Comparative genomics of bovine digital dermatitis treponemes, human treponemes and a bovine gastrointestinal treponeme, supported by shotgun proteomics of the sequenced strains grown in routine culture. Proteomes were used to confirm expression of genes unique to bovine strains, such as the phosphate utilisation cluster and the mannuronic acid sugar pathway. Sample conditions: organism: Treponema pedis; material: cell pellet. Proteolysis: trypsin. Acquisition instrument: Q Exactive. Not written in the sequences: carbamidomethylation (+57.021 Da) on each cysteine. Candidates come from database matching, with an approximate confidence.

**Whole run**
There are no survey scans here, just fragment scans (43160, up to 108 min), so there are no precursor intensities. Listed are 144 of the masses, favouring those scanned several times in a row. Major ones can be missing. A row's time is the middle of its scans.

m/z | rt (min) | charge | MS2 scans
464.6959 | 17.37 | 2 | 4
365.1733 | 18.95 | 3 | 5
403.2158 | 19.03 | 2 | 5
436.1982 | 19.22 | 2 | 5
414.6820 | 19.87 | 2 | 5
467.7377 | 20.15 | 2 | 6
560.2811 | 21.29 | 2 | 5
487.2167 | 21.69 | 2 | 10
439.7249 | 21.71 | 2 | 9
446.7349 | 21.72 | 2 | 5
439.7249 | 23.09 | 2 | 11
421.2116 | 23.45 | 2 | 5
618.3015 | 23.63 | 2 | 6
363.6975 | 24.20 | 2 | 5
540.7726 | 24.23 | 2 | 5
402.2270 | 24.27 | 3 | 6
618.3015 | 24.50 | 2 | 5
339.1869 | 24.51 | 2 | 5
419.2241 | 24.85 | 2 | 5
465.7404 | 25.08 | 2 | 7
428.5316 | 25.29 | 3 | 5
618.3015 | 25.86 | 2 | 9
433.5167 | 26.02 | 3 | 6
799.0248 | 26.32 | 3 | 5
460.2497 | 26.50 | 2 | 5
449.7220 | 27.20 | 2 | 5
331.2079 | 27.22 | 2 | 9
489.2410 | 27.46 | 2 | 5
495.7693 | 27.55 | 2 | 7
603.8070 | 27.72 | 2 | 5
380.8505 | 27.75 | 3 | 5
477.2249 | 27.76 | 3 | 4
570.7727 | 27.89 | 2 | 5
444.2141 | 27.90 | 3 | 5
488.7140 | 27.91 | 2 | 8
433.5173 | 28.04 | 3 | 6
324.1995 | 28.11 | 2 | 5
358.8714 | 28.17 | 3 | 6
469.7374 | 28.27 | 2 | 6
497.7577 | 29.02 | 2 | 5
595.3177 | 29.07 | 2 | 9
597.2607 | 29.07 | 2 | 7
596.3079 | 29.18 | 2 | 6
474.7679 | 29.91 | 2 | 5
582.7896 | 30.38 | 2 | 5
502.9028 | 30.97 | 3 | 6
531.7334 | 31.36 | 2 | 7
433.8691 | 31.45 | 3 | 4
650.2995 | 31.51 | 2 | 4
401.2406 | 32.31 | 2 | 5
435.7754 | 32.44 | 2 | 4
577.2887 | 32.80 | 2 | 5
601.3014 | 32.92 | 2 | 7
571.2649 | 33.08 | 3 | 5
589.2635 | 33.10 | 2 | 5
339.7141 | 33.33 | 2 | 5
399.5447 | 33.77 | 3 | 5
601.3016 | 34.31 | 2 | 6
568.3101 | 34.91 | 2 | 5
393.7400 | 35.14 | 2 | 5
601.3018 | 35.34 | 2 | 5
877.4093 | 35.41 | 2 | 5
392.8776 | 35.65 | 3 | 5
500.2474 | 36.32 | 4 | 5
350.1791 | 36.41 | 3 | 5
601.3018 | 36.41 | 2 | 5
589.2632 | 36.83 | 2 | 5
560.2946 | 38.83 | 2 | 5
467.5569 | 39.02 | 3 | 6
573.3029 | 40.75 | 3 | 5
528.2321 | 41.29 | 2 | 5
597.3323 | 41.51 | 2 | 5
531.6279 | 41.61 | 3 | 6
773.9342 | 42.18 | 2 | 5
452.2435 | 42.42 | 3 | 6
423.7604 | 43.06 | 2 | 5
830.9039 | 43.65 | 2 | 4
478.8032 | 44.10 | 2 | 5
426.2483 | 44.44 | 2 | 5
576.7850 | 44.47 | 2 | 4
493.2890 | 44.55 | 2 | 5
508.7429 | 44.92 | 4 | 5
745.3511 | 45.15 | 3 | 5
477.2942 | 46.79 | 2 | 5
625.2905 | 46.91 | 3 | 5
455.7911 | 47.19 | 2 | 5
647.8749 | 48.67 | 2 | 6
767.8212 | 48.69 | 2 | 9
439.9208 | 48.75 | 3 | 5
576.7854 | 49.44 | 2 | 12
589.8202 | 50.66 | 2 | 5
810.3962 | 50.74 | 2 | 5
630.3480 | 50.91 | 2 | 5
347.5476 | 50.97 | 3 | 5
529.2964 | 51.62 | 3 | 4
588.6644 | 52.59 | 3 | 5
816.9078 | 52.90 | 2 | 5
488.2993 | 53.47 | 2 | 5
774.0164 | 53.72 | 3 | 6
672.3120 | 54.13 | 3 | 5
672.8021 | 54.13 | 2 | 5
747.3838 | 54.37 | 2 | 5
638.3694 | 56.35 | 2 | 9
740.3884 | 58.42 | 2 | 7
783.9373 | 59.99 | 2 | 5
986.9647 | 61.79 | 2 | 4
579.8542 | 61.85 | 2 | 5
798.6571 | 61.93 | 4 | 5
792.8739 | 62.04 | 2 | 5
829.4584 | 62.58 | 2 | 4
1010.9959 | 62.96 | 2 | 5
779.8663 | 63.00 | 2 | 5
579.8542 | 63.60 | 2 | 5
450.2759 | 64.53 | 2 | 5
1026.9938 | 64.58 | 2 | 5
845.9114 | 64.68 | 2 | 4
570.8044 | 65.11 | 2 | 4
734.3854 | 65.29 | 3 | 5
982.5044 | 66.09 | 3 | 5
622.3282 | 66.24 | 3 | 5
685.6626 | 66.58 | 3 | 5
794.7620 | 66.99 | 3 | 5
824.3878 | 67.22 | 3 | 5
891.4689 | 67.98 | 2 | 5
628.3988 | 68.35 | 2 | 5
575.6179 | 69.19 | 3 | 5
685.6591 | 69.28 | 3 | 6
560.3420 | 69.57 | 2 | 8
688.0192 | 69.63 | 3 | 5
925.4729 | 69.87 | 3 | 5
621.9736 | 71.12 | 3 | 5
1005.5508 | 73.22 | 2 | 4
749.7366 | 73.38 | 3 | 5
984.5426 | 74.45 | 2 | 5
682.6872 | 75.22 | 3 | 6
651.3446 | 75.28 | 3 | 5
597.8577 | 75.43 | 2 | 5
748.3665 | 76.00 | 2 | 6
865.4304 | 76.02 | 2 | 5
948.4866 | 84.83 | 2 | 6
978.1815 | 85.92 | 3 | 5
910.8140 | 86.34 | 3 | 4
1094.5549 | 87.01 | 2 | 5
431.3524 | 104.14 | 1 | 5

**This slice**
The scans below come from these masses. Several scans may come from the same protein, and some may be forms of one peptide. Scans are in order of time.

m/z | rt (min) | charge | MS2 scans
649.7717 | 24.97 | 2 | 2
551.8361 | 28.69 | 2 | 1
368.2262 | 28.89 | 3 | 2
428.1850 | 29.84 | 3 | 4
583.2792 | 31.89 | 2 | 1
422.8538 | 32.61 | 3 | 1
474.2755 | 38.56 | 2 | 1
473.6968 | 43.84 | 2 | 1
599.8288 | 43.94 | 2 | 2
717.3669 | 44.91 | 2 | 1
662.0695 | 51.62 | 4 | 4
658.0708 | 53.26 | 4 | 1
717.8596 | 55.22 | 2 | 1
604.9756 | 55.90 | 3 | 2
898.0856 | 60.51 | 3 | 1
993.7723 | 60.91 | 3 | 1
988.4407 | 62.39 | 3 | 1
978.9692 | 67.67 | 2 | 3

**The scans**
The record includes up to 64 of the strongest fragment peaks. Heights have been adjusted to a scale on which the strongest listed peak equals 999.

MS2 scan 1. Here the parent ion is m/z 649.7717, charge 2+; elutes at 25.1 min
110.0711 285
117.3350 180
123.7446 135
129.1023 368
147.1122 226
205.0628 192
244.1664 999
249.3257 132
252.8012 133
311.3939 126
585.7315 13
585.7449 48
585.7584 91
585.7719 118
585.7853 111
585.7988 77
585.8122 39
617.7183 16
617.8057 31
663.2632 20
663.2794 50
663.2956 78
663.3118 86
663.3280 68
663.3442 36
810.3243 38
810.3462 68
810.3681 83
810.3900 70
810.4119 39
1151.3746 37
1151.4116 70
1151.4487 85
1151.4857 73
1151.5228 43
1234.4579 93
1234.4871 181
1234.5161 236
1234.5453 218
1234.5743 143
Candidate sequences:
- M(ox)GM(ox)HFTACSPK (confidence 0.99)
Matched peaks:
Imm-H: 110.0711
y1-H2O: 129.1023
y1: 147.1122
b2: 205.0628
y2: 244.1664
y6: 663.3118
y7: 810.3900
y10: 1151.4857

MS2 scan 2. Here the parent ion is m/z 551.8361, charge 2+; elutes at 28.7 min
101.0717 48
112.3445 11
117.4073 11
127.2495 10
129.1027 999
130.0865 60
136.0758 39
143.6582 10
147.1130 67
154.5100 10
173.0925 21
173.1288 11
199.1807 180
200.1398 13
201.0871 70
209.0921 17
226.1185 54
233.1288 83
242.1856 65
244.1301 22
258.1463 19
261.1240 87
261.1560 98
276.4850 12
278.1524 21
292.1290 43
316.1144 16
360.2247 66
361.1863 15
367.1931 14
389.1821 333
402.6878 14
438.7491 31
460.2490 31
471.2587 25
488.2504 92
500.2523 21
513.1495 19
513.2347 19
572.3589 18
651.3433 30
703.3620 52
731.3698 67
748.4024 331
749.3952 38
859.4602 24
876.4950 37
Candidate sequences:
- LLKPYQVNK (confidence 0.95)
Matched peaks:
Imm-Q: 101.0717
y1-H2O: 129.1027
y1-NH3: 130.0865
Imm-Y: 136.0758
y1: 147.1130
a2: 199.1807
y2-NH3: 244.1301
y2: 261.1560
y3: 360.2247
int. PYQ: 389.1821
y7++: 438.7491
y4-NH3: 471.2587
int. PYQV: 488.2504
y5: 651.3433
y6-NH3: 731.3698
y6: 748.4024
y7-NH3: 859.4602
y7: 876.4950

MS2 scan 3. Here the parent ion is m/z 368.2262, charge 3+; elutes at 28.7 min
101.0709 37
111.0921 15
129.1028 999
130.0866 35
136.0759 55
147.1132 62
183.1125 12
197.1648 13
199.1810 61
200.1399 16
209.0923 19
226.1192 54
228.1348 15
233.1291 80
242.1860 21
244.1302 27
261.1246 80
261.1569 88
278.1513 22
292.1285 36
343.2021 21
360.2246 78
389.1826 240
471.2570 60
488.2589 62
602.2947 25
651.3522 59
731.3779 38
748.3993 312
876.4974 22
Same neutral mass as scan 2, in a different charge state and at about the same time. The peaks in common include scan 2's y1, y2, y3, y5, y6 and y7.
Candidate sequences:
- LLKPYQVNK (confidence 0.99)
Matched peaks:
Imm-Q: 101.0709
y1-H2O: 129.1028
y1-NH3: 130.0866
Imm-Y: 136.0759
y1: 147.1132
a2: 199.1810
y2-NH3: 244.1302
y2: 261.1569
y3-NH3: 343.2021
y3: 360.2246
int. PYQ: 389.1826
y4-NH3: 471.2570
int. PYQVN: 602.2947
y5: 651.3522
y6-NH3: 731.3779
y6: 748.3993
y7: 876.4974

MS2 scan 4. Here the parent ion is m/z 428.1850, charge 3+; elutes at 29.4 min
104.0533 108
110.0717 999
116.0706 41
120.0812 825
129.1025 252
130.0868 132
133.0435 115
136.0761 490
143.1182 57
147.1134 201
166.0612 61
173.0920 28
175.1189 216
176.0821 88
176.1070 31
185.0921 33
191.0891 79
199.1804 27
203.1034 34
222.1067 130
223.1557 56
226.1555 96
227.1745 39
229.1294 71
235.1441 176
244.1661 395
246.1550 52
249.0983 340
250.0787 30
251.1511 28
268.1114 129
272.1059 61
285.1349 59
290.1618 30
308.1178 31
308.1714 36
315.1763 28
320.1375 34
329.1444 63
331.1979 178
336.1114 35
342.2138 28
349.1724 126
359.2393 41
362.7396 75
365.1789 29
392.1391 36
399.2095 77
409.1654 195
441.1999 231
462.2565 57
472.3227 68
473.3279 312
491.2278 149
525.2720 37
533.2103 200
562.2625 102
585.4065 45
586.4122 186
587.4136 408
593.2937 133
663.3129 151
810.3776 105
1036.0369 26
Relative to scan 1, the neutral mass is about 16.00 Da lighter. Shared peaks include that scan's y1, y2, y6 and y7.
Candidate sequences:
- MGM(ox)HFTACSPK (confidence 0.70)
- M(ox)GMHFTACSPK (confidence 0.25)
Localization is not certain.
Matched peaks under the best match:
Imm-M: 104.0533
Imm-H: 110.0717
Imm-F: 120.0812
y1-H2O: 129.1025
y1-NH3: 130.0868
Imm-C(cam): 133.0435
y1: 147.1134
y2-H2O: 226.1555
y2: 244.1661
b3-CH4SO: 272.1059
y3: 331.1979
b4-CH4SO: 409.1654
y4: 491.2278
y5: 562.2625
y6: 663.3129
y7: 810.3776

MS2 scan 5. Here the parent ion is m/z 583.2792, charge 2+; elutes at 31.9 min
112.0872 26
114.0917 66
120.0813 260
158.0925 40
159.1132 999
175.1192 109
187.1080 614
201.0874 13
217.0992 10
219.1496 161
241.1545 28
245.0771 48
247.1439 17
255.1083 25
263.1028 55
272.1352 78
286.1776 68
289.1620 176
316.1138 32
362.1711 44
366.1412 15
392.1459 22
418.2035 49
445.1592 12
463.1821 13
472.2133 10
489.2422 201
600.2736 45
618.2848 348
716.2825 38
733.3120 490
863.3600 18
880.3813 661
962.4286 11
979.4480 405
Candidate sequences:
- SVVFDEAENR (confidence 0.99)
Matched peaks:
Imm-R-NH3: 112.0872
Imm-F: 120.0813
y1-NH3: 158.0925
a2: 159.1132
y1: 175.1192
b2: 187.1080
int. EA: 201.0874
int. VF-CO: 219.1496
int. DE: 245.0771
int. VF: 247.1439
int. FD: 263.1028
y2-NH3: 272.1352
b3: 286.1776
y2: 289.1620
int. DEA: 316.1138
int. VFD: 362.1711
int. FDE: 392.1459
y3: 418.2035
int. DEAE: 445.1592
int. FDEA: 463.1821
y4-NH3: 472.2133
y4: 489.2422
y5-H2O: 600.2736
y5: 618.2848
y6-NH3: 716.2825
y6: 733.3120
y7-NH3: 863.3600
y7: 880.3813
y8-NH3: 962.4286
y8: 979.4480

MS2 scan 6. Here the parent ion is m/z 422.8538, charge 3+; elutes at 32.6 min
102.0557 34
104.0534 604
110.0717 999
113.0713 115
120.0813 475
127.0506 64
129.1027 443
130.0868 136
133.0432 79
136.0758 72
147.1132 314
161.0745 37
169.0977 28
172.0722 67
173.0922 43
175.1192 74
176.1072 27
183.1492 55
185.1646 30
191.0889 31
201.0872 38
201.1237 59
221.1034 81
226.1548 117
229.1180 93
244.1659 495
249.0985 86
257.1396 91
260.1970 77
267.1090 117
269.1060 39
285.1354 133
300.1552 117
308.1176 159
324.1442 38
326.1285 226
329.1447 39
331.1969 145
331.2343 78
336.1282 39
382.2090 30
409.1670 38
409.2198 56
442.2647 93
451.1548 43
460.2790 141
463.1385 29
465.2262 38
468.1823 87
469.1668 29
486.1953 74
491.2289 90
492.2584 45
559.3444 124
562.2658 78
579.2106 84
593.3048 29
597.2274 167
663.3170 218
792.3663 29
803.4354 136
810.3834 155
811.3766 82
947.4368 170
Against scan 1, this peptide measures about 31.99 Da lighter. Shared peaks include that scan's y1, y2, y6 and y7.
Candidate sequences:
- MGMHFTACSPK (confidence 0.99)
Matched peaks:
Imm-M: 104.0534
Imm-H: 110.0717
Imm-F: 120.0813
y1-H2O: 129.1027
y1-NH3: 130.0868
Imm-C(cam): 133.0432
y1: 147.1132
a2: 161.0745
int. TA: 173.0922
y2-H2O: 226.1548
y2: 244.1659
int. HF-CO: 257.1396
int. MH: 269.1060
int. HF: 285.1354
int. GMH: 326.1285
y3: 331.1969
y4: 491.2289
y5: 562.2658
y6: 663.3170
y7-H2O: 792.3663
y7: 810.3834
y8: 947.4368
Looks chimeric with: EHSDQIVEALK (3+), giving y2 260.1970, b2 267.1090, y3 331.2343, y4 460.2790, b4 469.1668, y5 559.3444, b5 597.2274

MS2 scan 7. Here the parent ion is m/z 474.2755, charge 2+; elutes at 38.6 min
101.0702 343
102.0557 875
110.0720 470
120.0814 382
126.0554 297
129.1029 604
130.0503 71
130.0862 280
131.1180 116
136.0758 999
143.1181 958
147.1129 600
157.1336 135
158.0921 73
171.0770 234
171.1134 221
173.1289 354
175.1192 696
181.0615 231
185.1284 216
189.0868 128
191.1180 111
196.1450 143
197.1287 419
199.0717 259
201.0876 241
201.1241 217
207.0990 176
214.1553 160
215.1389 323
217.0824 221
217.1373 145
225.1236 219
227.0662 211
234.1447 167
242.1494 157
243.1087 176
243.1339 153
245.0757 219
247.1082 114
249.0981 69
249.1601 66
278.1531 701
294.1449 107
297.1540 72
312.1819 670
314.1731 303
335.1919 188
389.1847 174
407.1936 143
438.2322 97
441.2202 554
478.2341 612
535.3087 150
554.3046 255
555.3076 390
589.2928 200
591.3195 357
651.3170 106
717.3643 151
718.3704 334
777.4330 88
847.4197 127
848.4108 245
Candidate sequences:
- GIELSLTSK (confidence 0.90)
Matched peaks:
Imm-E: 102.0557
y1-H2O: 129.1029
y1-NH3: 130.0862
a2: 143.1181
y1: 147.1129
b2: 171.1134
y2: 234.1447
y3: 335.1919
y5: 535.3087
y7: 777.4330

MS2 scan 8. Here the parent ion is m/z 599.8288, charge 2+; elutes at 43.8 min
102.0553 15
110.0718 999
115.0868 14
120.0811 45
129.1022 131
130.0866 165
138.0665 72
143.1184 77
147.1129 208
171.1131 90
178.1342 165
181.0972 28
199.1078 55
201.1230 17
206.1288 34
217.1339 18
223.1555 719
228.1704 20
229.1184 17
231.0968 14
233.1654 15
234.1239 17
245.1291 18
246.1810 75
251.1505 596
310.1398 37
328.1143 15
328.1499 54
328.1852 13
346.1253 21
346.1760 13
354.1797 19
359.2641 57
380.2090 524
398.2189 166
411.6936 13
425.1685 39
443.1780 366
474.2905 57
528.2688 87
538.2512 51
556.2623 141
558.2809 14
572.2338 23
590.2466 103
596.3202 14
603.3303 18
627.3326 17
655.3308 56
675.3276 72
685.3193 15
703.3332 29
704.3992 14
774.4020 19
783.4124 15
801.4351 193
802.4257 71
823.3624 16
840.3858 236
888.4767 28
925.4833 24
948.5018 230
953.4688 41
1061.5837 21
Candidate sequences:
- HLFPTEDLVK (confidence 0.99)
Matched peaks:
Imm-E: 102.0553
Imm-H: 110.0718
Imm-F: 120.0811
y1-H2O: 129.1022
y1-NH3: 130.0866
y1: 147.1129
int. PT-CO: 171.1131
int. PT-H2O: 181.0972
int. PT: 199.1078
int. DL-CO: 201.1230
int. FP-CO: 217.1339
a2: 223.1555
y2-H2O: 228.1704
int. DL: 229.1184
int. TE: 231.0968
int. FP: 245.1291
y2: 246.1810
b2: 251.1505
int. PTE-H2O: 310.1398
int. TED-H2O: 328.1143
int. PTE: 328.1499
int. DLV: 328.1852
int. TED: 346.1253
int. FPT: 346.1760
b6-H2O++: 354.1797
y3: 359.2641
b3-H2O: 380.2090
b3: 398.2189
b7-H2O++: 411.6936
int. PTED: 443.1780
y4: 474.2905
int. PTEDL: 556.2623
b5: 596.3202
y5: 603.3303
int. PTEDLV: 655.3308
y7: 801.4351
b7: 840.3858
y8: 948.5018
b8: 953.4688
y9: 1061.5837

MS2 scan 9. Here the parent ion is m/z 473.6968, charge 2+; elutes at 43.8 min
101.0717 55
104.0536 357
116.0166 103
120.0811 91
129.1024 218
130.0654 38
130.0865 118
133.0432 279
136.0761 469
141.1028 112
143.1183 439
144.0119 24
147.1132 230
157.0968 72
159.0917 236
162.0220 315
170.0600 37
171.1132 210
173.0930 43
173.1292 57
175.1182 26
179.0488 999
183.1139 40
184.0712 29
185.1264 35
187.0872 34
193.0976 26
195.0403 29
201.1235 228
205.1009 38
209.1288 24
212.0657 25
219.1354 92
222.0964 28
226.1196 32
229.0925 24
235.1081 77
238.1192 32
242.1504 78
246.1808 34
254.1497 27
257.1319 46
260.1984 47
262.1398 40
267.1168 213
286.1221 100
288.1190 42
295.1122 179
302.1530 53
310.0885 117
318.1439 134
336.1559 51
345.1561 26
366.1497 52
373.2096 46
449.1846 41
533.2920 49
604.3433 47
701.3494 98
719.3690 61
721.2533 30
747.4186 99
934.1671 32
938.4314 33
Candidate sequences: not identified

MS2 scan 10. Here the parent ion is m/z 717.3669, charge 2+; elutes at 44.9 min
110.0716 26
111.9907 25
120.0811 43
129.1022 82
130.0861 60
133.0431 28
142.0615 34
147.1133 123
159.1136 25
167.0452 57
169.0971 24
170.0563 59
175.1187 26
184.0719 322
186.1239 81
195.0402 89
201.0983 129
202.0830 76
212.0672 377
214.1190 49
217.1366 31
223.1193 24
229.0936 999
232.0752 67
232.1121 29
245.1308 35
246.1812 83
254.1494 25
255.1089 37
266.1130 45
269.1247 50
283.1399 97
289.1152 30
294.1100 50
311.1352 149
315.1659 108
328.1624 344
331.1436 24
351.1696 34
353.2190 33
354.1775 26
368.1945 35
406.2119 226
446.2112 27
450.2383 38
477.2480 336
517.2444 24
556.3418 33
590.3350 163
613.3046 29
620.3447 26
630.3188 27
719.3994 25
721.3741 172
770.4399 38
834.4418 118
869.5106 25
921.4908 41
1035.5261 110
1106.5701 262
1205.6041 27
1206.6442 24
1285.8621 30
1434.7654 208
Candidate sequences:
- NNVANSLMIACVK (confidence 0.99)
Matched peaks:
y1-H2O: 129.1022
y1-NH3: 130.0861
Imm-C(cam): 133.0431
y1: 147.1133
int. NS-H2O: 184.0719
int. NV-CO: 186.1239
a2: 201.0983
int. NS: 202.0830
b2-NH3: 212.0672
int. NV: 214.1190
int. LM-CO: 217.1366
b2: 229.0936
int. AC: 232.0752
int. LM: 245.1308
y2: 246.1812
b3-NH3: 311.1352
int. NSL: 315.1659
b3: 328.1624
int. ACV: 331.1436
y3: 406.2119
y4: 477.2480
y5: 590.3350
y6: 721.3741
y8: 921.4908
y9: 1035.5261
y10: 1106.5701

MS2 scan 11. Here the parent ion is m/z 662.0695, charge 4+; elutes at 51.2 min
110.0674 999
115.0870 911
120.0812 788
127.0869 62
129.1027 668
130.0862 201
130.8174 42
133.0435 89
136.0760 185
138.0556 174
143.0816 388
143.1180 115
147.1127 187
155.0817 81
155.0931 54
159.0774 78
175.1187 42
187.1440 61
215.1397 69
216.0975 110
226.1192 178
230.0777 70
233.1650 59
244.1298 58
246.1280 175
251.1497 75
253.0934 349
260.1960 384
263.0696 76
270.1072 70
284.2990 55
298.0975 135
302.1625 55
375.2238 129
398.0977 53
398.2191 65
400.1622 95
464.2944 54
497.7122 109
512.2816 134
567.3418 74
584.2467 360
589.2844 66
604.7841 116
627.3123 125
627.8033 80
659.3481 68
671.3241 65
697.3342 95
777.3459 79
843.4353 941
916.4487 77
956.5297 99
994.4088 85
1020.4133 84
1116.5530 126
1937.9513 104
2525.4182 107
Candidate sequences:
- AAM(ox)DNADKDAIFLHCLPSFHDLK (confidence 0.90)
Matched peaks:
a2: 115.0870
Imm-F: 120.0812
y1-H2O: 129.1027
y1-NH3: 130.0862
Imm-C(cam): 133.0435
b2: 143.0816
y1: 147.1127
b3-CH4SO: 226.1192
int. DN: 230.0777
int. DK: 244.1298
int. LH: 251.1497
int. HD: 253.0934
y2: 260.1960
int. M(ox)D: 263.0696
int. HC: 298.0975
y3: 375.2238
int. FLH: 398.2191
int. FHD: 400.1622
y4: 512.2816
int. PSFHD: 584.2467
y10++: 627.3123
y5: 659.3481
int. PSFHDL: 697.3342
y7: 843.4353
y8: 956.5297
y9: 1116.5530

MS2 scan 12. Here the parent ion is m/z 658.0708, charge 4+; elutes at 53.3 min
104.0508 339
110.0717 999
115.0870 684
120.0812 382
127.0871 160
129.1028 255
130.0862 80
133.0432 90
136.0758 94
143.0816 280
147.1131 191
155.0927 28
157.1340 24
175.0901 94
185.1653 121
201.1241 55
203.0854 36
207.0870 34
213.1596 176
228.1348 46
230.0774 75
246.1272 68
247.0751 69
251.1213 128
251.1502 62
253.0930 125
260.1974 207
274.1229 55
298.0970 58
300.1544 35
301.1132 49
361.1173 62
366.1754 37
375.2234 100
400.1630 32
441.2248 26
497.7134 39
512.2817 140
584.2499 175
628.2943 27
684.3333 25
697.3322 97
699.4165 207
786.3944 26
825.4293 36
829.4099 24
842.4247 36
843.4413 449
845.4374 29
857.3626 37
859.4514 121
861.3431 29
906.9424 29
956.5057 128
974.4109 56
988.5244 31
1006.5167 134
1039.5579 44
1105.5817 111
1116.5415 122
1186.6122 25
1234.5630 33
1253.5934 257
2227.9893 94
Relative to scan 11, this peptide measures about 15.99 Da lighter. Shared peaks include that scan's b2, y1, y2, y3, y4, y7 and y9.
Candidate sequences:
- AAMDNADKDAIFLHCLPSFHDLK (confidence 0.99)
Matched peaks:
Imm-M: 104.0508
Imm-H: 110.0717
a2: 115.0870
Imm-F: 120.0812
y1-H2O: 129.1028
y1-NH3: 130.0862
Imm-C(cam): 133.0432
b2: 143.0816
y1: 147.1131
int. AM-CO: 175.0901
int. AM: 203.0854
int. DN: 230.0774
a3: 246.1272
int. MD: 247.0751
int. LH: 251.1502
int. HD: 253.0930
y2: 260.1974
b3: 274.1229
int. HC: 298.0970
int. DAI: 300.1544
int. DNA: 301.1132
int. MDN: 361.1173
int. HDL: 366.1754
y3: 375.2234
int. FHD: 400.1630
y4: 512.2817
int. PSFHD: 584.2499
int. PSFHDL: 697.3322
y7-H2O: 825.4293
y7: 843.4413
y15++: 906.9424
y8: 956.5057
y9: 1116.5415
y10: 1253.5934

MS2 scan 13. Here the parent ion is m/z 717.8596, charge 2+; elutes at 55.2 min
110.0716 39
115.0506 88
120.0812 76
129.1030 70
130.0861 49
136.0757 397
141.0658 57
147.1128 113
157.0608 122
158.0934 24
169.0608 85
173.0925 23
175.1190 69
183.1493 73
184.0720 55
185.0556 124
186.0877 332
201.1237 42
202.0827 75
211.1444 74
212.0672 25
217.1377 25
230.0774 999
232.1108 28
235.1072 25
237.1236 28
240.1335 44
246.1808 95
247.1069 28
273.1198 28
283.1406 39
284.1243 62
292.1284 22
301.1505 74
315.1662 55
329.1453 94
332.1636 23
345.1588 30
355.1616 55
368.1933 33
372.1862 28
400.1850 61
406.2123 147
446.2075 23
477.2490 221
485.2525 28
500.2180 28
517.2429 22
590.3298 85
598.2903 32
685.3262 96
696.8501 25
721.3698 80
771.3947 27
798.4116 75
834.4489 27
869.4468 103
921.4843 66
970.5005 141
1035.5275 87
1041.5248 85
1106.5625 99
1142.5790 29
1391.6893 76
Compared with scan 10, this peptide measures about 0.99 Da heavier. Recurring here: that scan's y2, y3, y4, y5, y6, y8, y9 and y10. Shifted by that mass: scan 10's b2 to 230.0774, b3 to 329.1453.
Candidate sequences:
- NN(deam)VANSLMIACVK (confidence 0.65)
- N(deam)NVANSLMIACVK (confidence 0.35)
Localization is not certain.
Matched peaks under the best match:
y1-H2O: 129.1030
y1-NH3: 130.0861
y1: 147.1128
int. AN-CO: 158.0934
int. AN: 186.0877
int. SL: 201.1237
a2: 202.0827
b2-H2O: 212.0672
b2: 230.0774
y2: 246.1808
int. ANS: 273.1198
a3: 301.1505
int. NSL: 315.1662
b3: 329.1453
int. SLM: 332.1636
int. IAC: 345.1588
a4: 372.1862
b4: 400.1850
y3: 406.2123
int. NSLM: 446.2075
y4: 477.2490
y5: 590.3298
y6: 721.3698
y7: 834.4489
y8: 921.4843
y9: 1035.5275
y10: 1106.5625

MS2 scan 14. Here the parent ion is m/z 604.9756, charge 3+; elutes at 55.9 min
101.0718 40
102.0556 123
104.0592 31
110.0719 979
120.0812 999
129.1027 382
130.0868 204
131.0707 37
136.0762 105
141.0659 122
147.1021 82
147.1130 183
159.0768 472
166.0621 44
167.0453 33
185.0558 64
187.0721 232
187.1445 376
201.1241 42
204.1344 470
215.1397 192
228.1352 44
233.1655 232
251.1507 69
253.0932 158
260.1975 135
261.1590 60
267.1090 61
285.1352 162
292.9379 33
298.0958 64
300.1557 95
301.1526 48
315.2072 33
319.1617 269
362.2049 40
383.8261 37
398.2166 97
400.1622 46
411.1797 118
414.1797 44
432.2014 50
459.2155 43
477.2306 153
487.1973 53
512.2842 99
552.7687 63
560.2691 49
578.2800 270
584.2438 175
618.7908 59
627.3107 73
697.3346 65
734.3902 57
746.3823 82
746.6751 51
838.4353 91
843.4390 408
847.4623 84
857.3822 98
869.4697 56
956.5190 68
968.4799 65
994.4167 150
Relative to scan 12, the neutral mass is about 816.35 Da lighter. The peaks in common include scan 12's y1, y2, y4, y7 and y8.
Candidate sequences:
- DAIFLHCLPSFHDLK (confidence 0.99)
Matched peaks:
Imm-H: 110.0719
Imm-F: 120.0812
y1-H2O: 129.1027
y1-NH3: 130.0868
y1: 147.1130
a2: 159.0768
b2: 187.0721
int. IF-CO: 233.1655
int. LH: 251.1507
int. HD: 253.0932
y2: 260.1975
int. IF: 261.1590
int. FH: 285.1352
int. HC: 298.0958
b3: 300.1557
int. FLH: 398.2166
int. FHD: 400.1622
int. LHC: 411.1797
int. SFHD: 487.1973
y4: 512.2842
int. PSFHD: 584.2438
y10-NH3++: 618.7908
y10++: 627.3107
int. PSFHDL: 697.3346
y6: 746.3823
y7: 843.4390
y8: 956.5190

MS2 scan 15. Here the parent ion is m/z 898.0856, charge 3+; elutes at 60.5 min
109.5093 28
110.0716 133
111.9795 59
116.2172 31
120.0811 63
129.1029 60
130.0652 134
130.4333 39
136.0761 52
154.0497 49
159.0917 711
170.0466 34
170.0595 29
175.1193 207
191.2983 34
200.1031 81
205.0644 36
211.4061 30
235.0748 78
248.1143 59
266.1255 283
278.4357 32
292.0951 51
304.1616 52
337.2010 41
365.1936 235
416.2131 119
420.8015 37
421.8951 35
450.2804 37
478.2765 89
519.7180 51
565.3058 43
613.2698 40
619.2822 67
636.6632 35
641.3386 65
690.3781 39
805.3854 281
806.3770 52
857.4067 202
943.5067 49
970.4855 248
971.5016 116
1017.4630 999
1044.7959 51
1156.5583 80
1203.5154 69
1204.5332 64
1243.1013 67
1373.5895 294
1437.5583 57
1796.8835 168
Candidate sequences:
- GAHVLYTDIWVSM(ox)GEPDSVWEER (confidence 0.99)
Matched peaks:
Imm-H: 110.0716
Imm-Y: 136.0761
Imm-W: 159.0917
y1: 175.1193
int. M(ox)G: 205.0644
int. SM(ox): 235.0748
b3-H2O: 248.1143
b3: 266.1255
int. SM(ox)G: 292.0951
y2: 304.1616
b4: 365.1936
a5: 450.2804
b5: 478.2765
y4: 619.2822
b6: 641.3386
y6: 805.3854
b8: 857.4067
b9: 970.4855
y8: 1017.4630
b10: 1156.5583
y10: 1203.5154
y12-CH4SO: 1373.5895

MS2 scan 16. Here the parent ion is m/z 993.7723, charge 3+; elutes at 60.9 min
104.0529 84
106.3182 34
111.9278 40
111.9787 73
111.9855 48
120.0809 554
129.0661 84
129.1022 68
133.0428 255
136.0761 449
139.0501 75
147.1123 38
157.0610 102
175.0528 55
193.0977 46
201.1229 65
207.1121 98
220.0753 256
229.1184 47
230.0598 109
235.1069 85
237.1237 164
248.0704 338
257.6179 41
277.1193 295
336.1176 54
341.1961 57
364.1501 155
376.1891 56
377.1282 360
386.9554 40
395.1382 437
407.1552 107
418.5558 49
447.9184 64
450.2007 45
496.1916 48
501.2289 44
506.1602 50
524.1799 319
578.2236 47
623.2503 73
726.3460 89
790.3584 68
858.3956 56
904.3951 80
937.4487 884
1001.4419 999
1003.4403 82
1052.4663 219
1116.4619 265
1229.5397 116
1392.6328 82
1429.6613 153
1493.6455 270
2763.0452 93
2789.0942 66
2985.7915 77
Candidate sequences:
- CSFEVAGYDLGMGVTYLDPNSSQM(ox)GHK (confidence 0.99)
Matched peaks:
Imm-M: 104.0529
Imm-F: 120.0809
int. AG: 129.0661
y1-H2O: 129.1022
a1: 133.0428
Imm-Y: 136.0761
y1: 147.1123
int. VT: 201.1229
int. SF-CO: 207.1121
a2: 220.0753
int. EV: 229.1184
b2-H2O: 230.0598
int. SF: 235.1069
b2: 248.0704
int. FE: 277.1193
int. GYD: 336.1176
y3: 341.1961
int. SFE: 364.1501
int. FEV: 376.1891
b3-H2O: 377.1282
b3: 395.1382
int. AGYD: 407.1552
y9++: 501.2289
b4: 524.1799
b5: 623.2503
y7: 790.3584
y8: 904.3951
y9-CH4SO: 937.4487
y9: 1001.4419
y10: 1116.4619
y11: 1229.5397
y12: 1392.6328
y13: 1493.6455

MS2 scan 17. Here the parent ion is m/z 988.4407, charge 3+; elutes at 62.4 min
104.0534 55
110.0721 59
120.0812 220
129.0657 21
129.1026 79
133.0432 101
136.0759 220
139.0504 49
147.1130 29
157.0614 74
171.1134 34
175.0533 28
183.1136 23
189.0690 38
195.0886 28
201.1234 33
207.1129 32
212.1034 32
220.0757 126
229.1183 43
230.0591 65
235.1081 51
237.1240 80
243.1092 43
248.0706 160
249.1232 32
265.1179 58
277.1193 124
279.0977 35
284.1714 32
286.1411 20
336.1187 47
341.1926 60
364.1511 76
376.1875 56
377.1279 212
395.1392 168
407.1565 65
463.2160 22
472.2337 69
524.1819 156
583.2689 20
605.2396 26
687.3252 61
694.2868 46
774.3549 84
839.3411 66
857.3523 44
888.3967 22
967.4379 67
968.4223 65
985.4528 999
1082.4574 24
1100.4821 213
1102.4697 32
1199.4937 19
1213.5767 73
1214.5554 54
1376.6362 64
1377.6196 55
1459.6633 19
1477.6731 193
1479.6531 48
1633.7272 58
Relative to scan 16, this peptide measures about 15.99 Da lighter. Recurring here: scan 16's b2, b3, b4, y1 and y3. Shifted by that mass: scan 16's y7 to 774.3549, y8 to 888.3967, y9 to 985.4528, y10 to 1100.4821, y12 to 1376.6362.
Candidate sequences:
- CSFEVAGYDLGMGVTYLDPNSSQMGHK (confidence 0.98)
Matched peaks:
Imm-M: 104.0534
Imm-H: 110.0721
Imm-F: 120.0812
int. AG: 129.0657
y1-H2O: 129.1026
a1: 133.0432
Imm-Y: 136.0759
y1: 147.1130
int. VA: 171.1134
int. VT-H2O: 183.1136
int. GM: 189.0690
int. GH: 195.0886
int. VT: 201.1234
int. SF-CO: 207.1129
int. PN: 212.1034
a2: 220.0757
int. EV: 229.1183
b2-H2O: 230.0591
int. SF: 235.1081
int. TY-CO: 237.1240
b2: 248.0706
int. FE-CO: 249.1232
int. TY: 265.1179
int. FE: 277.1193
int. YD: 279.0977
y2: 284.1714
int. DLG: 286.1411
int. GYD: 336.1187
y3: 341.1926
int. SFE: 364.1511
int. FEV: 376.1875
b3-H2O: 377.1279
b3: 395.1392
int. AGYD: 407.1565
int. SFEV: 463.2160
y4: 472.2337
b4: 524.1819
y5-NH3: 583.2689
b5-H2O: 605.2396
y6: 687.3252
b6: 694.2868
y7: 774.3549
y8: 888.3967
y9-H2O: 967.4379
y9-NH3: 968.4223
y9: 985.4528
y10-H2O: 1082.4574
y10: 1100.4821
b11: 1199.4937
y11: 1213.5767
y12: 1376.6362
y13-H2O: 1459.6633
y13: 1477.6731

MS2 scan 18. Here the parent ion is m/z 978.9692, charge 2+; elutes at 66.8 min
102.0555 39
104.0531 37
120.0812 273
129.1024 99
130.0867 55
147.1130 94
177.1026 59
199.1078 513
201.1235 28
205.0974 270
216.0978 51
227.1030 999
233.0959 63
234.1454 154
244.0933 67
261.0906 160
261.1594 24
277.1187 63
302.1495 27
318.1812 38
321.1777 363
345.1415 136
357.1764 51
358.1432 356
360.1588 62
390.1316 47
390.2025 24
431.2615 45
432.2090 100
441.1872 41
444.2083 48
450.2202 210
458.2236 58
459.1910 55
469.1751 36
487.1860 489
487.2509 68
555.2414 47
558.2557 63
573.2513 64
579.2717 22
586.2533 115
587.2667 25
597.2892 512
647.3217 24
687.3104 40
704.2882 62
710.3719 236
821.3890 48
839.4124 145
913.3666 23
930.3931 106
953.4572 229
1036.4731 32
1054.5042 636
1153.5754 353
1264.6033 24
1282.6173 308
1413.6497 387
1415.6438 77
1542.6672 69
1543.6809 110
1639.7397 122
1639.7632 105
Candidate sequences:
- FGLPEMEVTNEIFESSK (confidence 0.99)
Matched peaks:
Imm-E: 102.0555
Imm-M: 104.0531
Imm-F: 120.0812
y1-H2O: 129.1024
y1-NH3: 130.0867
y1: 147.1130
a2: 177.1026
int. PE-CO: 199.1078
int. VT: 201.1235
b2: 205.0974
int. TN: 216.0978
int. PE: 227.1030
int. EM-CO: 233.0959
y2: 234.1454
int. NE: 244.0933
int. EM: 261.0906
int. IF: 261.1594
int. FE: 277.1187
b3: 318.1812
y3: 321.1777
int. TNE: 345.1415
int. NEI: 357.1764
int. PEM: 358.1432
int. MEV: 360.1588
int. EME: 390.1316
int. EIF: 390.2025
y4-H2O: 432.2090
int. EVTN: 444.2083
y4: 450.2202
int. TNEI: 458.2236
int. PEME: 487.1860
int. PEMEV: 586.2533
y5: 597.2892
y6: 710.3719
y7: 839.4124
y8: 953.4572
y9: 1054.5042
y10: 1153.5754
y11-H2O: 1264.6033
y11: 1282.6173
y12: 1413.6497
y14: 1639.7632

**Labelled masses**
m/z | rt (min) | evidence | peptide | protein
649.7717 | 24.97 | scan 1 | M(ox)GM(ox)HFTACSPK | argF
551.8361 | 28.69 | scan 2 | LLKPYQVNK | argF
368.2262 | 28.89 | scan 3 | LLKPYQVNK | argF
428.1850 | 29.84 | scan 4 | MGM(ox)HFTACSPK (site uncertain) | argF
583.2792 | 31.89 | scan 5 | SVVFDEAENR | argF
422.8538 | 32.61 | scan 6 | MGMHFTACSPK | argF
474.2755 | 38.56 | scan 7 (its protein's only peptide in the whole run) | GIELSLTSK | Citrate lyase acyl carrier protein (S6A3G5) (rests on one peptide)
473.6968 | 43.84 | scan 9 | unassigned | -
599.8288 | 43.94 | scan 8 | HLFPTEDLVK | argF
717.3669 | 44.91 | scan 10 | NNVANSLMIACVK | argF
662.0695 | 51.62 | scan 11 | AAM(ox)DNADKDAIFLHCLPSFHDLK | argF
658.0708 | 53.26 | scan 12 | AAMDNADKDAIFLHCLPSFHDLK | argF
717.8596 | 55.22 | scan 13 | NN(deam)VANSLMIACVK (site uncertain) | argF
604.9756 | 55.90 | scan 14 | DAIFLHCLPSFHDLK | argF
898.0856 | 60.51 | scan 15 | GAHVLYTDIWVSM(ox)GEPDSVWEER | argF
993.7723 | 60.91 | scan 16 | CSFEVAGYDLGMGVTYLDPNSSQM(ox)GHK | argF
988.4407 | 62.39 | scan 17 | CSFEVAGYDLGMGVTYLDPNSSQMGHK | argF
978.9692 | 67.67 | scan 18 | FGLPEMEVTNEIFESSK | argF

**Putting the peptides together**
- Scans 1, 2, 3, 4, 5, 6, 8, 10, 11, 12, 13, 14, 15, 16, 17 and 18: 10 peptides of Ornithine carbamoyltransferase (argF, S6A930, Treponema pedis). These scans cover residues 70-96, 174-207, 232-254, 257-288 and 299-325 of its 338 residues.